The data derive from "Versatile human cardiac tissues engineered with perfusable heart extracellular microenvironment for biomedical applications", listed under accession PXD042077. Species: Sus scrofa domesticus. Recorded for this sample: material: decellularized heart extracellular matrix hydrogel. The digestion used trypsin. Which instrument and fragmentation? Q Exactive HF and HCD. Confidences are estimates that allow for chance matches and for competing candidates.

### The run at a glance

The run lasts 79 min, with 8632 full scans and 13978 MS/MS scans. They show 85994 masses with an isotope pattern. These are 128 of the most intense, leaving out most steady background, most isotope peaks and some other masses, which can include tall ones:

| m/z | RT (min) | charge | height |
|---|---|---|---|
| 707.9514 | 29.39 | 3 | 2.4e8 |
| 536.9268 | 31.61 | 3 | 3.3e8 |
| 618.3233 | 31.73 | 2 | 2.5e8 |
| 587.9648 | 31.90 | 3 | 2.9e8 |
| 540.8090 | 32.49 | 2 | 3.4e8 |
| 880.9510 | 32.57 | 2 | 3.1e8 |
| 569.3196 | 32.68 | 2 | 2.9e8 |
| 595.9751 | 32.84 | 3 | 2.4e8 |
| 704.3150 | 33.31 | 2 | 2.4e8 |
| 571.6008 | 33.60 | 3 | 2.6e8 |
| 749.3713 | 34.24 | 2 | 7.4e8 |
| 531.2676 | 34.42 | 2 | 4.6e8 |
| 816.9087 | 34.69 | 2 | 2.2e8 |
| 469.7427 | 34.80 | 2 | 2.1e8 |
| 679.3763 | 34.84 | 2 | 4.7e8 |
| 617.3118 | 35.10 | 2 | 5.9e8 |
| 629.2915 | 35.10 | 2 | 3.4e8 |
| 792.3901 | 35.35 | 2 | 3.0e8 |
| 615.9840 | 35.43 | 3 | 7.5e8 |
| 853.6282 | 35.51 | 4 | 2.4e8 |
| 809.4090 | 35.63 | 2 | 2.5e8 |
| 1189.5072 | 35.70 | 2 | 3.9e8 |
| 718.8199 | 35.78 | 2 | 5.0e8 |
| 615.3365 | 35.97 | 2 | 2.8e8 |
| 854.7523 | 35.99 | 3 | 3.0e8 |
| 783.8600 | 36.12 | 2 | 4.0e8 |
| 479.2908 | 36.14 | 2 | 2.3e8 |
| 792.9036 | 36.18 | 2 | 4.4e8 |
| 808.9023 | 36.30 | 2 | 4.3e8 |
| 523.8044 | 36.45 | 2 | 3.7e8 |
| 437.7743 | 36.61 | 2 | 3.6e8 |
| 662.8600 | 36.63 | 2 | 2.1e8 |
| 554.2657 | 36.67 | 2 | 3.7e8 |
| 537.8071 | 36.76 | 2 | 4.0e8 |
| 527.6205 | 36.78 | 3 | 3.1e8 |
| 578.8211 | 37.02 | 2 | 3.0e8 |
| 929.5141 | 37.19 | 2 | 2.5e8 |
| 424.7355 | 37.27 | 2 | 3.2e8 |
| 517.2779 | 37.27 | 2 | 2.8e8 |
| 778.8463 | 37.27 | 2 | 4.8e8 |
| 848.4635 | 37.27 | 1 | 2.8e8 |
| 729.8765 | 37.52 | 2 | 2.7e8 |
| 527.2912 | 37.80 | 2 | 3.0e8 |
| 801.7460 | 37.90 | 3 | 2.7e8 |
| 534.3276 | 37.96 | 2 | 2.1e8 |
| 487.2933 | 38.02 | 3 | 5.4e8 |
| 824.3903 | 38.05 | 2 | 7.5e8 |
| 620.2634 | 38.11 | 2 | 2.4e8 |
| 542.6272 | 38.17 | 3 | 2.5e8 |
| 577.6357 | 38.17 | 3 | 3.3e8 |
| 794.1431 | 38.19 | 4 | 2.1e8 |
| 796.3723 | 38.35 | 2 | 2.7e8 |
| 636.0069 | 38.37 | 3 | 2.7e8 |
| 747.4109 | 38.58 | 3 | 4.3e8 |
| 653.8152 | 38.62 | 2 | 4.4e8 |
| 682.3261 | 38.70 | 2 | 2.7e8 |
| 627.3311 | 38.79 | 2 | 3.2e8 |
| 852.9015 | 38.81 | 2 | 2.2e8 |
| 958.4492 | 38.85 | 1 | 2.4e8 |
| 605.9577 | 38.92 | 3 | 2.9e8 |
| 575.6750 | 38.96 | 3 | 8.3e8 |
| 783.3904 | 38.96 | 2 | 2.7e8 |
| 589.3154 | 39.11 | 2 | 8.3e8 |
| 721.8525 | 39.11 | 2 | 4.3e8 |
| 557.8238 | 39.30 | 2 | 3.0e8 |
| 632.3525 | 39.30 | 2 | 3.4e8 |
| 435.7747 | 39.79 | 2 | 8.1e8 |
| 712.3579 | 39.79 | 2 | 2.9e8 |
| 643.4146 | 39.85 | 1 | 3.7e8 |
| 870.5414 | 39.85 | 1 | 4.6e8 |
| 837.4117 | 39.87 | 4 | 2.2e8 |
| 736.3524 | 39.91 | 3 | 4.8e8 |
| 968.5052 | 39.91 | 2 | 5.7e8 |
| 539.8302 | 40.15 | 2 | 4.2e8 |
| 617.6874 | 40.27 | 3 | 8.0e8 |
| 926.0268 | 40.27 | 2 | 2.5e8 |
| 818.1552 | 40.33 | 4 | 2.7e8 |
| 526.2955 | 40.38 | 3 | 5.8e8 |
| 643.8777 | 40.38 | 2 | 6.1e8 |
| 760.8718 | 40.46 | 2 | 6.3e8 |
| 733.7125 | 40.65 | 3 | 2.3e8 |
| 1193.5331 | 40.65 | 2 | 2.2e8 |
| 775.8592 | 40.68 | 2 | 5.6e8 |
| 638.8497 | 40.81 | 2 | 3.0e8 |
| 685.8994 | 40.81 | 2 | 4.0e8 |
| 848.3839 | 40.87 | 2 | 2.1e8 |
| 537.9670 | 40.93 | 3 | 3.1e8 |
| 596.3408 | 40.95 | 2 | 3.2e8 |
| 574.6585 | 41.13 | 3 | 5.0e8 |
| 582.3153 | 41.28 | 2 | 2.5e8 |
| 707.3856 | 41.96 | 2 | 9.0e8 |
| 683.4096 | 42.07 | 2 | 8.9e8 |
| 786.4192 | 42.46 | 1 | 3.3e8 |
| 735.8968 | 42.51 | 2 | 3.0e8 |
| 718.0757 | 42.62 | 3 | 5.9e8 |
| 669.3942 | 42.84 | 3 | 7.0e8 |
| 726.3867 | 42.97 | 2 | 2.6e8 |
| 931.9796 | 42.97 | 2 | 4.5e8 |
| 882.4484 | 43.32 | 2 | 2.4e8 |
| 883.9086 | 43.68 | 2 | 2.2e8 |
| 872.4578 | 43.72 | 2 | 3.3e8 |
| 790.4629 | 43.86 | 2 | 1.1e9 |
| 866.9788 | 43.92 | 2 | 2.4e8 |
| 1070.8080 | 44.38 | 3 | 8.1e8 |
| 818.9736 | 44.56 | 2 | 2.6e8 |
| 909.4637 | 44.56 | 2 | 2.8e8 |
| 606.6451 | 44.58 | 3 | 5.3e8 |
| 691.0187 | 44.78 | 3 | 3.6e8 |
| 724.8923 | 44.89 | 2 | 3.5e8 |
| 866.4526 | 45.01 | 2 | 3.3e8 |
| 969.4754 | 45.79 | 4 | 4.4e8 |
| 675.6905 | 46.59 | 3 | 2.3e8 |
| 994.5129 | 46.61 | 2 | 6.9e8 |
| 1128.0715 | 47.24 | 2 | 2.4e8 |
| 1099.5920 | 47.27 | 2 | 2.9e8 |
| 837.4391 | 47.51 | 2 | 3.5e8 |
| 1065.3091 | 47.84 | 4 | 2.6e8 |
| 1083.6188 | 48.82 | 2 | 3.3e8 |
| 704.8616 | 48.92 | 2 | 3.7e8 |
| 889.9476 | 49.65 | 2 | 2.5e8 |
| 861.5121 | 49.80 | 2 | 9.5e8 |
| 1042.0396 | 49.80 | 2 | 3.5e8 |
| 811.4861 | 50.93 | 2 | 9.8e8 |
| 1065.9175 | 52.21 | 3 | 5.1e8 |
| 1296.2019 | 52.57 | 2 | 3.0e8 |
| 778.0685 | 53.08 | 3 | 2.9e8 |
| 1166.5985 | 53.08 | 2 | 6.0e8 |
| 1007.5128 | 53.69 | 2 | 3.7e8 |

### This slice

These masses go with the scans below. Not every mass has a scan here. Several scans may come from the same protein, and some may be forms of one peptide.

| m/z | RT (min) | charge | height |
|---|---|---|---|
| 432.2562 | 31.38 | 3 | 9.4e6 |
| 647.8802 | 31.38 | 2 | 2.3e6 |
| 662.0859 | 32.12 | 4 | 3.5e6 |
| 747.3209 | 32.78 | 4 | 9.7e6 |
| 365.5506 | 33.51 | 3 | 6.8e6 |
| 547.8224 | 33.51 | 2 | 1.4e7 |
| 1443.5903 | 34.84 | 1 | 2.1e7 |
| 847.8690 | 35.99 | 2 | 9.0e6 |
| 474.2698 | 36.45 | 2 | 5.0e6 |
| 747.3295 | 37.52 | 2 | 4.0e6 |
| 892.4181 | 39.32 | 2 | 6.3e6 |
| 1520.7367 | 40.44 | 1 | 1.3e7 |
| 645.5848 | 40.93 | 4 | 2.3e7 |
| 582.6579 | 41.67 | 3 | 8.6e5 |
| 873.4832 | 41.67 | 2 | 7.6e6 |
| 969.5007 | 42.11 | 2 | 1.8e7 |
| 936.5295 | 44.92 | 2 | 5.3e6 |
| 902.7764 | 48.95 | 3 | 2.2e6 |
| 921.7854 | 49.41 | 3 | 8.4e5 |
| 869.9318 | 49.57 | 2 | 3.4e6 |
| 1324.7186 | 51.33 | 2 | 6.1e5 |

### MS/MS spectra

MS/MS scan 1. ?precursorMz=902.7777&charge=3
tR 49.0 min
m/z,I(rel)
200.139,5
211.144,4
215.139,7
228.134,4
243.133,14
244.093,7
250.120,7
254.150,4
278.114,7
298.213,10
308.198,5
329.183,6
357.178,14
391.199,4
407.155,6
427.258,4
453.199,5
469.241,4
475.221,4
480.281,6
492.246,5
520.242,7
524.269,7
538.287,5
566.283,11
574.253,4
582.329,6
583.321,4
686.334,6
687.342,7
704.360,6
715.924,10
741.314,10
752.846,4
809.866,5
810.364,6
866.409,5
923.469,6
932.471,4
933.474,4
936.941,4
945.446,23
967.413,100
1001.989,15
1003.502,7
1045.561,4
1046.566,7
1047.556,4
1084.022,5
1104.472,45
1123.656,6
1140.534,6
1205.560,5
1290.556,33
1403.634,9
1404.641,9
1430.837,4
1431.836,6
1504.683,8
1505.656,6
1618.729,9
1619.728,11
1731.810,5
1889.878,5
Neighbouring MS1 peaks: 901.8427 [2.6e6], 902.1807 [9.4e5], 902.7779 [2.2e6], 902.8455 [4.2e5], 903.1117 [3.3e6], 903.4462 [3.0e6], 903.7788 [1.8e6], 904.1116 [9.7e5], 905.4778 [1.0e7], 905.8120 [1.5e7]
What each peak is: 741.314 y5, 967.413 y7 +PE, 1104.472 y8 +H, 1290.556 y9 +W, 1403.634 y10 +L, 1504.683 y11 +T, 752.846 y11++, 1618.729 y12 +N, 809.866 y12++, 1731.810 y13 +L, 866.409 y13++, 1889.878 y15 +SA, 945.446 y15++, 1001.989 y16++ +I, 1140.534 y18++ +NY, 298.213 b3 +AIL, 427.258 b4 +E, 704.360 b6 +NY, 524.269 b5-NH3, 687.342 b6-NH3, 200.139 LN-CO internal, 215.139 TL internal, 228.134 LN internal, 243.133 LE internal, 244.093 EN internal, 250.120 NY-CO internal, 278.114 NY internal, 329.183 LNT internal, 357.178 LEN internal, 391.199 NYI internal, 407.155 ENY internal, 520.242 LENY internal, 810.364 y12++ 13C, 1404.641 y10 13C, 1619.728 y12 13C
Proposed sequence: AILENYISALNTLWHPEC(cam)FVC(cam)R
Chance of being right: 0.99
Competing matches: nothing close
Source protein: Paxillin (PXN, A0A4X1T7V0)

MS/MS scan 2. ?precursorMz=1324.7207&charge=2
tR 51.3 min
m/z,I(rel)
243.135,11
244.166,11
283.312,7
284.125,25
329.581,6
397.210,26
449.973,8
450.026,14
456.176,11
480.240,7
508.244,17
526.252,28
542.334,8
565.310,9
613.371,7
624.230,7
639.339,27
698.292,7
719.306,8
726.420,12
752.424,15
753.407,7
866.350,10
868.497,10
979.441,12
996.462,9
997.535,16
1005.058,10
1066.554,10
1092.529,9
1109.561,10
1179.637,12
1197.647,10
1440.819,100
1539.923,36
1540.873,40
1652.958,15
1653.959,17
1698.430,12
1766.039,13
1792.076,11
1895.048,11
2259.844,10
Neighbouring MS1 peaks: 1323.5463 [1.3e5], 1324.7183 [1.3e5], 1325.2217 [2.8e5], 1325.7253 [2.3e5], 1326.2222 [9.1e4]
What each peak is: none
Proposed sequence: unidentified

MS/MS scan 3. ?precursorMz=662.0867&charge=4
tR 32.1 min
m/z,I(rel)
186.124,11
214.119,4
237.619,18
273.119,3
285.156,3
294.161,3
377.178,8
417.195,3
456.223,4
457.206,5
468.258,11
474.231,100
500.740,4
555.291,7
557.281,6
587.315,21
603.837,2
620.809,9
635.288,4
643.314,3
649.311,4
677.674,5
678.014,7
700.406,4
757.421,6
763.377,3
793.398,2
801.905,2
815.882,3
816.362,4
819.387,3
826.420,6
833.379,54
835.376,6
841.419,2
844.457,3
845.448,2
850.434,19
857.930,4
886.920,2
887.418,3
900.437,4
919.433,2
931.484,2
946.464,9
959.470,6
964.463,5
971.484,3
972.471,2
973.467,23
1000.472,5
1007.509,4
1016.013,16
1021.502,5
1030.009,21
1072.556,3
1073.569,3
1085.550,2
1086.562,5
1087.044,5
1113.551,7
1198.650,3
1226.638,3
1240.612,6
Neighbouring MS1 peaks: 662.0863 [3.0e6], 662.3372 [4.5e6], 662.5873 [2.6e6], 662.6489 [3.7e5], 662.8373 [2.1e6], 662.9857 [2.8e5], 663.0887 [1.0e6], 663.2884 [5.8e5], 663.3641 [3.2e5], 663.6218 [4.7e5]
What each peak is: 377.178 y3 +SDR, 474.231 y4 +P, 237.619 y4++, 587.315 y5 +L, 294.161 y5++, 700.406 y6 +L, 757.421 y7 +G, 844.457 y8 +S, 931.484 y9 +S, 801.905 y14++, 850.434 y15++ +P, 468.258 b4, 555.291 b5 +S, 833.379 b7 +YD, 417.195 b7++, 946.464 b8 +I, 793.398 b13++, 857.930 b14++ +E, 973.467 b17++ +SSG, 649.311 b17+++, 1030.009 b18++ +L, 1086.562 b19++ +L, 273.119 y2-NH3, 456.223 y4-H2O, 457.206 y4-NH3, 285.156 y5-H2O++, 964.463 b17-H2O++, 1021.502 b18-NH3++
Proposed sequence: RPVDSYDIPKREEESSGLLPSDR
Chance of being right: 0.99
Competing matches: nothing close
Source protein: LIM domain 7 (A0A4X1V6M2)

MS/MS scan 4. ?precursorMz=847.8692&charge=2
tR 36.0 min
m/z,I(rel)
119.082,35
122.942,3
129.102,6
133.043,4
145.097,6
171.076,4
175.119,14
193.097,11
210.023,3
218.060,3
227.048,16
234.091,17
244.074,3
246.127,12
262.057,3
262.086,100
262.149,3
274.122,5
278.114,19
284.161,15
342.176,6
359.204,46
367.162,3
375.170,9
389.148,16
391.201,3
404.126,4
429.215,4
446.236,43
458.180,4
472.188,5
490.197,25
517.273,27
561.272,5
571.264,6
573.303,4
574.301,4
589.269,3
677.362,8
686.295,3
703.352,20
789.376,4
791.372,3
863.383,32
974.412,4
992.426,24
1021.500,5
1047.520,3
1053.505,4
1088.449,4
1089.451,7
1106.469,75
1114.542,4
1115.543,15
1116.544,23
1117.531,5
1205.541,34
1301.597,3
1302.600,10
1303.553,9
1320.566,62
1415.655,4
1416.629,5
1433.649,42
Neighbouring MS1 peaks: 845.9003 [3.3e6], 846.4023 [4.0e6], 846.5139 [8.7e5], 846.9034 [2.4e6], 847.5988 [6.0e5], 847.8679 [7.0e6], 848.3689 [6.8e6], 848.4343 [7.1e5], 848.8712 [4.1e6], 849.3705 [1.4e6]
What each peak is: 175.119 y1 +R, 262.149 y2 +S, 359.204 y3 +P, 446.236 y4 +S, 517.273 y5 +A, 703.352 y6 +W, 863.383 y7 +C(cam), 992.426 y8 +E, 1106.469 y9 +N, 1205.541 y10 +V, 1320.566 y11 +D, 1433.649 y12 +I, 262.086 b2 +TC(cam), 375.170 b3 +I, 490.197 b4 +D, 589.269 b5 +V, 342.176 y3-NH3, 974.412 y8-H2O, 1088.449 y9-H2O, 1089.451 y9-NH3, 1416.629 y12-NH3, 244.074 b2-H2O, 472.188 b4-H2O, 234.091 a2, 561.272 a5, 246.127 C(cam)I-CO internal, 274.122 C(cam)I internal, 389.148 C(cam)ID internal, 404.126 NEC(cam) internal, 133.043 imm(C(cam))
Proposed sequence: TC(cam)IDVNEC(cam)WASPSR
Chance of being right: 0.99
Competing matches: nothing close
Source protein: Fibulin-2 (FBLN2, A0A8D1H447)

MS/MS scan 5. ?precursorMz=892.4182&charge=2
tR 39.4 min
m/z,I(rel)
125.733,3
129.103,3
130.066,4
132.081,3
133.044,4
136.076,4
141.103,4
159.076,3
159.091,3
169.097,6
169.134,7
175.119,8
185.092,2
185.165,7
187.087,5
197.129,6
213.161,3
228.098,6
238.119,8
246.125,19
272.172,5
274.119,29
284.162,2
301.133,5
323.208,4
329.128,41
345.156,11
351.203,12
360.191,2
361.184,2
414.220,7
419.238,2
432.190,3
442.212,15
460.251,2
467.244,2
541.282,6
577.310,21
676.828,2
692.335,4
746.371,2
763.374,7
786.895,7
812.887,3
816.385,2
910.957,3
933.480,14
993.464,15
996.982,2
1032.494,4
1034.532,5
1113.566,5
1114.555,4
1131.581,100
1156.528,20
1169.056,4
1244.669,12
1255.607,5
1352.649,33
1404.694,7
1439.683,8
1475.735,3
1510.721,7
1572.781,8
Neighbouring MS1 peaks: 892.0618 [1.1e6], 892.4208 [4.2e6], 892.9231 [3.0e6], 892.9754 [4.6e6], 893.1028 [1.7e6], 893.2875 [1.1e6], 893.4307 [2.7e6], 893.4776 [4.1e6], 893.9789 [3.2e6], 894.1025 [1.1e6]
What each peak is: 175.119 y1 +R, 272.172 y2 +P, 419.238 y3 +F, 577.310 y5 +GT, 692.335 y6 +D, 763.374 y7 +A, 993.464 y9 +TE, 1156.528 y10 +Y, 1255.607 y11 +V, 1352.649 y12 +P, 676.828 y12++, 1439.683 y13 +S, 1510.721 y14 +A, 274.119 b2 +SW, 345.156 b3 +A, 432.190 b4 +S, 246.125 a2, 284.162 SPV internal, 360.191 PVY internal, 442.212 WASP internal, 136.076 imm(Y), 159.091 imm(W)
Proposed sequence: SWASPVYTEADGTFPR
Chance of being right: 0.99
Competing matches: nothing close
Source protein: LIM domain 7 (A0A4X1V6M2)
Probable second peptide in the scan: VIPAC(cam)LPTPNYVVADR, 2+, precursor 892.98. Ions: 213.161 b2, 361.184 y3, 460.251 y4, 541.282 b5, 933.480 y8, 1034.532 y9, 1131.581 y10, 1244.669 y11, 1404.694 y12, 1475.735 y13, 1572.781 y14

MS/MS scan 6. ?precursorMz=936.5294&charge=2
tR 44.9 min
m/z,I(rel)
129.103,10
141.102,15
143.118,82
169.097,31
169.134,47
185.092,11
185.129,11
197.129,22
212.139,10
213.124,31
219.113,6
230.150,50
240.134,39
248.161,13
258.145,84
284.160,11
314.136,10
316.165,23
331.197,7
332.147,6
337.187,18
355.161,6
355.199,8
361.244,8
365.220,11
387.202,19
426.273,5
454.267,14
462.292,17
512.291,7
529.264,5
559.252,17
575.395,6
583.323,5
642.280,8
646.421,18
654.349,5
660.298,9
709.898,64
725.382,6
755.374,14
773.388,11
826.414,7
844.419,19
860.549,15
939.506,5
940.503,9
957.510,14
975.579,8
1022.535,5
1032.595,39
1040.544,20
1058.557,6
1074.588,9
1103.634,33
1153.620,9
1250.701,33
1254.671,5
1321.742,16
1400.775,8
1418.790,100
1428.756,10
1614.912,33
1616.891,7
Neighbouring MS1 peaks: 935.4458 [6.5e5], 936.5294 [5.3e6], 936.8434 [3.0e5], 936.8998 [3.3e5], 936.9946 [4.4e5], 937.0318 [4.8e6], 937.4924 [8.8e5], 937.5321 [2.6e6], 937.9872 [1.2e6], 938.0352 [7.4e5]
What each peak is: 248.161 y2 +TK, 361.244 y3 +I, 462.292 y4 +T, 646.421 y6 +AL, 860.549 y8 +TI, 975.579 y9 +D, 1032.595 y10 +G, 1103.634 y11 +A, 1250.701 y12 +F, 1321.742 y13 +A, 1418.790 y14 +P, 709.898 y14++, 1614.912 y16 +PV, 258.145 b2 +(cam)-IS, 355.199 b3 +P, 454.267 b4 +V, 129.103 y1-H2O, 1400.775 y14-H2O, 240.134 b2-H2O, 337.187 b3-H2O, 143.118 a1, 230.150 a2, 426.273 a4, 141.102 PA-CO internal, 169.097 PA internal, 169.134 PV-CO internal, 185.092 SP internal, 185.129 IA internal, 197.129 PV internal, 219.113 AF internal, 284.160 SPV internal, 316.165 PAF internal, 365.220 PVPA internal, 387.202 PAFA internal, 512.291 PVPAF internal, 559.252 PAFAGD internal, 583.323 PVPAFA internal
Proposed sequence: (cam)-ISPVPAFAGDTIALTITK
Chance of being right: 0.75
Competing matches: nothing close
Source protein: Fibulin-2 (FBLN2, A0A8D1H447), if the peptide is right

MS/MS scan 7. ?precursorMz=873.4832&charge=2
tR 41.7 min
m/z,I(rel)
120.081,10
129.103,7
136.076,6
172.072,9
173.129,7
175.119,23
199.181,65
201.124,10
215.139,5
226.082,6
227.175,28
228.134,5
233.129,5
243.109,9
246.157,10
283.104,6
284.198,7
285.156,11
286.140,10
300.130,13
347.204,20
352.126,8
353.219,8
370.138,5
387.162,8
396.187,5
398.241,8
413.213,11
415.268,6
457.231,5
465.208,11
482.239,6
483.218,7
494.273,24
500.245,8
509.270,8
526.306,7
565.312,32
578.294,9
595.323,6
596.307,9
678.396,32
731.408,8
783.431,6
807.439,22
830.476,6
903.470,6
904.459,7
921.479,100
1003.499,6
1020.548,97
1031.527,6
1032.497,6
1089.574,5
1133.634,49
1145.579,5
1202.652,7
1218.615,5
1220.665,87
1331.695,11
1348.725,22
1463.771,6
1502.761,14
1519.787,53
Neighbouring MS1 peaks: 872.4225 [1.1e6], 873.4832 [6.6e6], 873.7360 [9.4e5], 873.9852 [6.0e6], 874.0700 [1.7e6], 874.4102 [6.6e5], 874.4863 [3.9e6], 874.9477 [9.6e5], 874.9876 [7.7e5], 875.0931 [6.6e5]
What each peak is: 175.119 y1 +R, 246.157 y2 +A, 347.204 y3 +T, 494.273 y4 +F, 565.312 y5 +A, 678.396 y6 +L, 807.439 y7 +E, 921.479 y8 +N, 1020.548 y9 +V, 1133.634 y10 +L, 1220.665 y11 +S, 1348.725 y12 +Q, 1519.787 y14 +GN, 227.175 b2 +II, 284.198 b3 +G, 398.241 b4 +N, 903.470 y8-H2O, 904.459 y8-NH3, 1202.652 y11-H2O, 1331.695 y12-NH3, 1502.761 y14-NH3, 509.270 b5-NH3, 595.323 b6-H2O, 596.307 b6-NH3, 199.181 a2, 172.072 GN internal, 243.109 NQ internal, 285.156 IGN internal, 300.130 GNQ internal, 387.162 GNQS internal, 413.213 IGNQ internal, 120.081 imm(F)
Proposed sequence: IIGNQSLVNELAFTAR
Chance of being right: 0.99
Competing matches: nothing close
Source protein: Delta(3,5)-Delta(2,4)-dienoyl-CoA isomerase, mitochondrial (A0A8D1XL17)
Probable second peptide in the scan: TVTDLEC(cam)VVTGLQQGK, 2+, precursor 874.45. Ions: 201.124 b2, 731.408 y7, 830.476 y8, 1089.574 y10, 1218.615 y11

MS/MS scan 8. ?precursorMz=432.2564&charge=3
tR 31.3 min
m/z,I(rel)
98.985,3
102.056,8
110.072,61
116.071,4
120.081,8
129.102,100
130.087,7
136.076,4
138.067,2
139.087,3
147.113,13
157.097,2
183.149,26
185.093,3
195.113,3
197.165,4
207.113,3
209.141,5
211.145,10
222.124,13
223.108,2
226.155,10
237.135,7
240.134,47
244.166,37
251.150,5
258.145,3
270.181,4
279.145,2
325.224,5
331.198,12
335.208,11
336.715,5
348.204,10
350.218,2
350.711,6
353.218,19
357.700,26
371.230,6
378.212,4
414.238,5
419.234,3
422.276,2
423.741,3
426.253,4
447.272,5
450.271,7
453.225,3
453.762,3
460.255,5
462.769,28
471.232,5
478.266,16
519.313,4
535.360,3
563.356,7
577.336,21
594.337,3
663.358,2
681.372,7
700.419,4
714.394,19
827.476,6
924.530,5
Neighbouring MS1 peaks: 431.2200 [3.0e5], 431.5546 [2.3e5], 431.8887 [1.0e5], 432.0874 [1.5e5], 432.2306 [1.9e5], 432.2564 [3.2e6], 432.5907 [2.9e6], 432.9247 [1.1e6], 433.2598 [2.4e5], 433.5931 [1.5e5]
What each peak is: 147.113 y1 +K, 244.166 y2 +P, 331.198 y3 +S, 478.266 y4 +F, 577.336 y5 +V, 714.394 y6 +H, 357.700 y6++, 827.476 y7 +L, 924.530 y8 +P, 462.769 y8++, 519.313 y9++ +I, 258.145 b2 +EK, 371.230 b3 +I, 129.102 y1-H2O, 130.087 y1-NH3, 226.155 y2-H2O, 157.097 y3-H2O++, 460.255 y4-H2O, 453.762 y8-H2O++, 240.134 b2-H2O, 353.218 b3-H2O, 450.271 b4-H2O, 563.356 b5-H2O, 700.419 b6-H2O, 350.711 b6-H2O++, 102.056 a1, 426.253 p-H2O+++, 183.149 IP-CO internal, 185.093 SP internal, 209.141 HV-CO internal, 211.145 IP internal, 237.135 HV internal, 251.150 LH internal, 348.204 PLH internal, 350.218 LHV internal, 447.272 PLHV internal, 471.232 HVFS internal, 594.337 PLHVF internal, 681.372 PLHVFS internal, 110.072 imm(H), 120.081 imm(F)
Proposed sequence: EKIPLHVFSPK
Chance of being right: 0.99
Competing matches: nothing close
Source protein: PDZ and LIM domain 5 (PDLIM5, A0A8D1VG76)

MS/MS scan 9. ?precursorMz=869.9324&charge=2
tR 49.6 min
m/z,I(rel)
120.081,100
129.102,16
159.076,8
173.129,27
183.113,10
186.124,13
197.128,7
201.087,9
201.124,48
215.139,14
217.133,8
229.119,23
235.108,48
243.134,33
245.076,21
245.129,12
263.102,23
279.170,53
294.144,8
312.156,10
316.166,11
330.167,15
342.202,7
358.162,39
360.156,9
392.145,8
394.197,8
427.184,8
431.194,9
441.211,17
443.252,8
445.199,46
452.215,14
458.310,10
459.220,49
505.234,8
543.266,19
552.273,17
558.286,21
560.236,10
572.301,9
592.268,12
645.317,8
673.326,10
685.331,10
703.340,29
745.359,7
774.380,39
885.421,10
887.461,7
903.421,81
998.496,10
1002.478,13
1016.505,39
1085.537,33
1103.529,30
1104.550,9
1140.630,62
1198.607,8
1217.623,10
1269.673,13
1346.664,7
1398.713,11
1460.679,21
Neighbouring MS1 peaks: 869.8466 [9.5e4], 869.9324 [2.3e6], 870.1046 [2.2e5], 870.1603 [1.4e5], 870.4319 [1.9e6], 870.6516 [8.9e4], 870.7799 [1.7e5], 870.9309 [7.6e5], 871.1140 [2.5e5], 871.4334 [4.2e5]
What each peak is: 279.170 y2 +FL, 394.197 y3 +D, 159.076 b2 +AS, 459.220 b5 +GKD, 703.340 b7 +PF, 774.380 b8 +A, 903.421 b9 +E, 452.215 b9++, 1016.505 b10 +L, 1103.529 b11 +S, 552.273 b11++, 1460.679 b14 +LED, 505.234 y4-H2O, 441.211 b5-H2O, 685.331 b7-H2O, 998.496 b10-H2O, 1085.537 b11-H2O, 543.266 b11-H2O++, 1198.607 b12-H2O, 173.129 LS-CO internal, 183.113 LS-H2O internal, 186.124 GK internal, 201.087 AE internal, 201.124 LS internal, 215.139 EL-CO internal, 217.133 PF-CO internal, 235.108 DF-CO internal, 243.134 EL internal, 245.076 ED internal, 245.129 PF internal, 263.102 DF internal, 312.156 ELS-H2O internal, 316.166 PFA internal, 330.167 ELS internal, 358.162 LED internal, 360.156 DPF internal, 392.145 EDF internal, 431.194 DPFA internal, 443.252 ELSL internal, 120.081 imm(F)
Proposed sequence: ASGKDPFAELSLEDFL
Chance of being right: 0.99
Competing matches: nothing close
Source protein: Phosphatidylinositol-binding clathrin assembly protein (PICALM, A0A8D1U3D0)

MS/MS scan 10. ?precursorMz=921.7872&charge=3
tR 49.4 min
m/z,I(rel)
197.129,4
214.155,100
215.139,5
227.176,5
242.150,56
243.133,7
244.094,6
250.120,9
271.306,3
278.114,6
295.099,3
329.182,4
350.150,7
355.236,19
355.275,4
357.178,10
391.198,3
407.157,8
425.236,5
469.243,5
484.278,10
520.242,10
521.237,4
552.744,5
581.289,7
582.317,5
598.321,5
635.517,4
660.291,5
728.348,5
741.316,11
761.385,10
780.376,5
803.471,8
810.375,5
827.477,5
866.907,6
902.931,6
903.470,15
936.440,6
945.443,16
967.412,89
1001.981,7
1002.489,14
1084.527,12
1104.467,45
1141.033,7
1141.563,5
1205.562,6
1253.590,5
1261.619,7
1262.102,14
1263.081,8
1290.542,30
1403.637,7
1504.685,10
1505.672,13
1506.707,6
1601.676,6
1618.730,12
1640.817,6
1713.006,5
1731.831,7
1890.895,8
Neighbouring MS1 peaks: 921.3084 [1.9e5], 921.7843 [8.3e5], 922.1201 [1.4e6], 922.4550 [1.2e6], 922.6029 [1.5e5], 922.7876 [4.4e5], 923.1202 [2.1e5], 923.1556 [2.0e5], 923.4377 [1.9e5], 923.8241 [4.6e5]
Compared with scan 1, this peptide measures about 57.03 Da heavier. Shared peaks include scan 1's y8, y9, y10, y11, y12, y13, y15++ and y16++. Shifted by that mass: that scan's b3 to 355.236, b4 to 484.278, b6 to 761.385.
What each peak is: 581.289 y4, 741.316 y5 +C(cam), 967.412 y7 +PE, 1104.467 y8 +H, 552.744 y8++, 1290.542 y9 +W, 1403.637 y10 +L, 1504.685 y11 +T, 1618.730 y12 +N, 1731.831 y13 +L, 945.443 y15++ +SA, 1001.981 y16++ +I, 1261.619 y20++, 242.150 b2 +(cam)-AI, 355.236 b3 +L, 484.278 b4 +E, 598.321 b5 +N, 761.385 b6 +Y, 936.440 y15-H2O++, 214.155 a2, 197.129 TL-H2O internal, 215.139 TL internal, 227.176 IL internal, 243.133 LE internal, 244.094 EN internal, 250.120 NY-CO internal, 278.114 NY internal, 329.182 LNT internal, 357.178 LEN internal, 391.198 NYI internal, 407.157 ENY internal, 520.242 LENY internal, 1002.489 y16++ 13C
Proposed sequence: (cam)-AILENYISALNTLWHPEC(cam)FVC(cam)R
Chance of being right: 0.70
Competing matches: nothing close
Source protein: Paxillin (PXN, A0A4X1T7V0), if the peptide is right

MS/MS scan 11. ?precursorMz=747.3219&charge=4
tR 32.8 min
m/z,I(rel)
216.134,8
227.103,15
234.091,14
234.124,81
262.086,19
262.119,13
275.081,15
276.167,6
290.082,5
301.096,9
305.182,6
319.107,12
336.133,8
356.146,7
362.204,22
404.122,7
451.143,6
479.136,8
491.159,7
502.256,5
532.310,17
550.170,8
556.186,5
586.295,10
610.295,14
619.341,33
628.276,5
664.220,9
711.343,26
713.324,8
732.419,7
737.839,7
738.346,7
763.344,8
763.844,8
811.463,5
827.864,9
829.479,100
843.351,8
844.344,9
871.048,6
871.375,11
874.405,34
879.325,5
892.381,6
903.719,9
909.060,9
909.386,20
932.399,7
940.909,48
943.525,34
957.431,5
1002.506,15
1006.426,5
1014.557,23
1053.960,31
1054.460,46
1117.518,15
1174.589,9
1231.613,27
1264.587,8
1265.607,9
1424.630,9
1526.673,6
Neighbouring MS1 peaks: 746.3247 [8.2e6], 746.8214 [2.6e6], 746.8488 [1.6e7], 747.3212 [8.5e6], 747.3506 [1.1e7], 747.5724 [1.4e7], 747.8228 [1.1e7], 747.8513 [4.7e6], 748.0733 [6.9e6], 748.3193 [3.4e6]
What each peak is: none
Proposed sequence: not identified

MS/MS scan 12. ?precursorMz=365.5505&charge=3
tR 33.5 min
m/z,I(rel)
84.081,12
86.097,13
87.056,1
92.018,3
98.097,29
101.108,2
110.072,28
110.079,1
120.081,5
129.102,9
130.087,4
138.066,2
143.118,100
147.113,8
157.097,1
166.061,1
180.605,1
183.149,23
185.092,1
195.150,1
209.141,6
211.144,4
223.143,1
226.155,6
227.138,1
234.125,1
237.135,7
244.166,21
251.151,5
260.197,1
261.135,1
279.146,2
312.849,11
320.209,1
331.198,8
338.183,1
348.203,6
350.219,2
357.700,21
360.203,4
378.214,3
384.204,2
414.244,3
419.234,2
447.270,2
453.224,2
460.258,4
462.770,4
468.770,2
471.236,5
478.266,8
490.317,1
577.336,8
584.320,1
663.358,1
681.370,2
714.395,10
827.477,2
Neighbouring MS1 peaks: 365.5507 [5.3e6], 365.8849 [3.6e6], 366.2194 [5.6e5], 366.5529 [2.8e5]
Against scan 8, the neutral mass is about 200.12 Da lighter. Shared peaks include scan 8's y2, y3, y4, y5, y6, y6++, y7 and y8++.
What each peak is: 147.113 y1 +K, 244.166 y2 +P, 331.198 y3 +S, 478.266 y4 +F, 577.336 y5 +V, 714.395 y6 +H, 357.700 y6++, 827.477 y7 +L, 414.244 y7++, 462.770 y8++ +P, 129.102 y1-H2O, 130.087 y1-NH3, 226.155 y2-H2O, 227.138 y2-NH3, 157.097 y3-H2O++, 460.258 y4-H2O, 143.118 a1, 183.149 PL-CO internal, 185.092 SP internal, 209.141 HV-CO internal, 211.144 PL internal, 237.135 HV internal, 251.151 LH internal, 348.203 PLH internal, 350.219 LHV internal, 384.204 HVF internal, 447.270 PLHV internal, 471.236 HVFS internal, 681.370 PLHVFS internal, 84.081 imm(K-NH3), 86.097 imm(L/I), 101.108 imm(K), 110.072 imm(H), 120.081 imm(F)
Proposed sequence: (cam)-IPLHVFSPK
Chance of being right: 0.90
Competing matches: nothing close
Source protein: PDZ and LIM domain 5 (PDLIM5, A0A8D1VG76)

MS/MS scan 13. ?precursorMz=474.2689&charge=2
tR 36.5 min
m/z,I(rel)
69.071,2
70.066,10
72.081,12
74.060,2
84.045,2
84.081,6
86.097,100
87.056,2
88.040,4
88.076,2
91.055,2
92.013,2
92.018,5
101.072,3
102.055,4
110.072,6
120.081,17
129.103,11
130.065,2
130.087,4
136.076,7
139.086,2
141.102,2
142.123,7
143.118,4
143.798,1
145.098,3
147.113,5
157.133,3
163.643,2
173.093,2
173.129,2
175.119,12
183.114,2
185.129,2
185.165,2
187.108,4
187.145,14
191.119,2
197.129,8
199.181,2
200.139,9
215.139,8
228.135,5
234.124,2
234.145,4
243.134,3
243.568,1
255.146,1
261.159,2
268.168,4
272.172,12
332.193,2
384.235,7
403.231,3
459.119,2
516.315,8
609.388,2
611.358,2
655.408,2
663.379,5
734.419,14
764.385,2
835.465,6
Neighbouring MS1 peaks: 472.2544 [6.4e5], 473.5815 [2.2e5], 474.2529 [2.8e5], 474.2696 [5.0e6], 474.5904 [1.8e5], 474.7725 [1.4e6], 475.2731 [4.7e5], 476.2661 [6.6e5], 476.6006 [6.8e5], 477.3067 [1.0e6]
What each peak is: none
Proposed sequence: no confident match

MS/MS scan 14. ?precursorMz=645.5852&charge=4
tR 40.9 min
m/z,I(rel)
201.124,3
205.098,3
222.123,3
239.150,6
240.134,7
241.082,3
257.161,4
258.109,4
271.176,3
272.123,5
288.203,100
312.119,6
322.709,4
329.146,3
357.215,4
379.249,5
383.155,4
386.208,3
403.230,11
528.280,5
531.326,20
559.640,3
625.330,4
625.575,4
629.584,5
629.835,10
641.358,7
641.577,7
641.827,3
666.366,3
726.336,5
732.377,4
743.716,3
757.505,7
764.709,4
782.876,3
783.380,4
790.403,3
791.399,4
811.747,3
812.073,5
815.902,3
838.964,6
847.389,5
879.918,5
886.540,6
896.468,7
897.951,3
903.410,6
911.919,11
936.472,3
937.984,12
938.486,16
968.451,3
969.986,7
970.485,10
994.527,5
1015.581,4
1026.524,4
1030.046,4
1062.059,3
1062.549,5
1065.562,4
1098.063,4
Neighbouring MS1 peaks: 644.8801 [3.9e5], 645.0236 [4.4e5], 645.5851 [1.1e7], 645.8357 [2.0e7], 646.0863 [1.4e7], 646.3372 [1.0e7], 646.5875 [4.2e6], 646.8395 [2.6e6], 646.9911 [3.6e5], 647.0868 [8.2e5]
What each peak is: none
Proposed sequence: none found

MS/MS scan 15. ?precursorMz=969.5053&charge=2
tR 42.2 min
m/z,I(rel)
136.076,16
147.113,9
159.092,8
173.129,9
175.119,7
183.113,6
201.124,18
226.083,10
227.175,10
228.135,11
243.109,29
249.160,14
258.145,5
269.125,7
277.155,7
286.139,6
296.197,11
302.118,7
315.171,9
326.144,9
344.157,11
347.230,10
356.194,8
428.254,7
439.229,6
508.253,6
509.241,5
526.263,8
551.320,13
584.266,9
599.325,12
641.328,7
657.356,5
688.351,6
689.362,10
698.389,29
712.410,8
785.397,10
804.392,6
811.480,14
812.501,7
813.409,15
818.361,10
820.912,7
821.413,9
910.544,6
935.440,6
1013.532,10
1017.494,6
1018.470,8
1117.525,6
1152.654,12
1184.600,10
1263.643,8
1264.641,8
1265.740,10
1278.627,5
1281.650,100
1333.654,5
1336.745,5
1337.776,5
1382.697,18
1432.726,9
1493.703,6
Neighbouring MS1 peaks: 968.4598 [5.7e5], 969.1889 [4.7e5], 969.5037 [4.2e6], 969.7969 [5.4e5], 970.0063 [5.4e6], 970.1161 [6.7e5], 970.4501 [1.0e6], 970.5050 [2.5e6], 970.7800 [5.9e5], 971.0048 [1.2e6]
What each peak is: 147.113 y1 +K, 347.230 y3 +TV, 551.320 y5 +GF, 698.389 y6 +F, 813.409 y7 +D, 1013.532 y9 +SL, 1184.600 y11 +GN, 1281.650 y12 +P, 641.328 y12++, 1382.697 y13 +T, 201.124 b2 +IS, 428.254 b4 +IN, 657.356 b6 +QT, 1263.643 y12-H2O, 804.392 y15-NH3++, 183.113 b2-H2O, 296.197 b3-H2O, 173.129 a2, 228.135 IN internal, 243.109 NQ internal, 269.125 PGN internal, 326.144 NQT-H2O internal, 344.157 NQT internal, 356.194 INQ internal, 584.266 PGNSLD internal, 1264.641 y12-H2O 13C
Proposed sequence: ISINQTPGNSLDFGFTVK
Chance of being right: 0.99
Competing matches: nothing close
Source protein: LIM domain 7 (A0A4X1V6M2)

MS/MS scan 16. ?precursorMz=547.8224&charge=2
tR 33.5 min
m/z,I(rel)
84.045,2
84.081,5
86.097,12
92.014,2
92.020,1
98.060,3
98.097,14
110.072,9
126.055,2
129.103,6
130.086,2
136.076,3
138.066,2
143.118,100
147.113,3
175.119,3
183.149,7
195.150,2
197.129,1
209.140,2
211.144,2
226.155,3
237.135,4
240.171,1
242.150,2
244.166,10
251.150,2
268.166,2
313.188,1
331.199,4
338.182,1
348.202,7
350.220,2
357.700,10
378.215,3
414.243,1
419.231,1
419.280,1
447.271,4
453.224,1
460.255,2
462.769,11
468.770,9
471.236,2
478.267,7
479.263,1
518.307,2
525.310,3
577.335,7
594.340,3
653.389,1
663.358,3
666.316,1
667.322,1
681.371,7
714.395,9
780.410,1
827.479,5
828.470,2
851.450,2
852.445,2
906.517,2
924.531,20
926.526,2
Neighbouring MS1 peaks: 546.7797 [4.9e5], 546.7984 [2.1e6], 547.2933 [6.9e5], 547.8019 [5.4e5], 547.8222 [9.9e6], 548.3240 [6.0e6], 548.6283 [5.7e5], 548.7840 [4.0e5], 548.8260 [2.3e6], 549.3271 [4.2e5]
Same neutral mass as scan 12, at another charge and at about the same time. Recurring here: that scan's y3, y4, y5, y6, y6++, y7, y7++ and y8++.
What each peak is: 147.113 y1 +K, 244.166 y2 +P, 331.199 y3 +S, 478.267 y4 +F, 577.335 y5 +V, 714.395 y6 +H, 357.700 y6++, 827.479 y7 +L, 414.243 y7++, 924.531 y8 +P, 462.769 y8++, 268.166 b2 +(cam)-IP, 518.307 b4 +LH, 129.103 y1-H2O, 130.086 y1-NH3, 226.155 y2-H2O, 313.188 y3-H2O, 460.255 y4-H2O, 906.517 y8-H2O, 143.118 a1, 240.171 a2, 183.149 PL-CO internal, 209.140 HV-CO internal, 211.144 PL internal, 237.135 HV internal, 251.150 LH internal, 348.202 PLH internal, 350.220 LHV internal, 447.271 PLHV internal, 471.236 HVFS internal, 594.340 PLHVF internal, 681.371 PLHVFS internal, 84.081 imm(K-NH3), 86.097 imm(L/I), 110.072 imm(H)
Proposed sequence: (cam)-IPLHVFSPK
Chance of being right: 0.90
Competing matches: nothing close
Source protein: PDZ and LIM domain 5 (PDLIM5, A0A8D1VG76)

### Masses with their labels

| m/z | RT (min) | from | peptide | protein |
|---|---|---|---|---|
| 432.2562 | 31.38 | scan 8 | EKIPLHVFSPK | PDLIM5 |
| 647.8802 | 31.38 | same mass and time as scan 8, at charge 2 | EKIPLHVFSPK | PDLIM5 |
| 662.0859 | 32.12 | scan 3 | RPVDSYDIPKREEESSGLLPSDR | LIM domain 7 (A0A4X1V6M2) |
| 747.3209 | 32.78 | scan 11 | unknown | - |
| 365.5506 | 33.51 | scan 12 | (cam)-IPLHVFSPK | PDLIM5 |
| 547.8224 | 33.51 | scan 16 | (cam)-IPLHVFSPK | PDLIM5 |
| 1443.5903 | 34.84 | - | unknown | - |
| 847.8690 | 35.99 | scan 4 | TC(cam)IDVNEC(cam)WASPSR | FBLN2 |
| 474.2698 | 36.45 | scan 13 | unknown | - |
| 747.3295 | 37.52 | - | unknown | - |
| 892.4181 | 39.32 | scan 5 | SWASPVYTEADGTFPR | LIM domain 7 (A0A4X1V6M2) |
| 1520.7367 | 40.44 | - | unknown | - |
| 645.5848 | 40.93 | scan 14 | unknown | - |
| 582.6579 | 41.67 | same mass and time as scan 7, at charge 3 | IIGNQSLVNELAFTAR | Delta(3,5)-Delta(2,4)-dienoyl-CoA isomerase, mitochondrial (A0A8D1XL17) |
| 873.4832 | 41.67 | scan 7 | IIGNQSLVNELAFTAR | Delta(3,5)-Delta(2,4)-dienoyl-CoA isomerase, mitochondrial (A0A8D1XL17) |
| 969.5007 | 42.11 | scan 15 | ISINQTPGNSLDFGFTVK | LIM domain 7 (A0A4X1V6M2) |
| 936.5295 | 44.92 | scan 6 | (cam)-ISPVPAFAGDTIALTITK (uncertain) | FBLN2, if the peptide is right |
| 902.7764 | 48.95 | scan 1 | AILENYISALNTLWHPEC(cam)FVC(cam)R | PXN |
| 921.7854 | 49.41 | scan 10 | (cam)-AILENYISALNTLWHPEC(cam)FVC(cam)R (uncertain) | PXN, if the peptide is right |
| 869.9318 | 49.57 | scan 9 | ASGKDPFAELSLEDFL | PICALM |
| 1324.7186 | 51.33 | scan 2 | unknown | - |

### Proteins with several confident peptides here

- Scans 3, 5 and 15: 3 peptides of LIM domain 7 (A0A4X1V6M2). These scans cover residues 287-302, 654-671 and 1006-1028 of its 1287 residues.
- Scans 8, 12 and 16: 2 peptides of PDZ and LIM domain 5 (PDLIM5, A0A8D1VG76). These scans cover residues 206-216 of its 235 residues.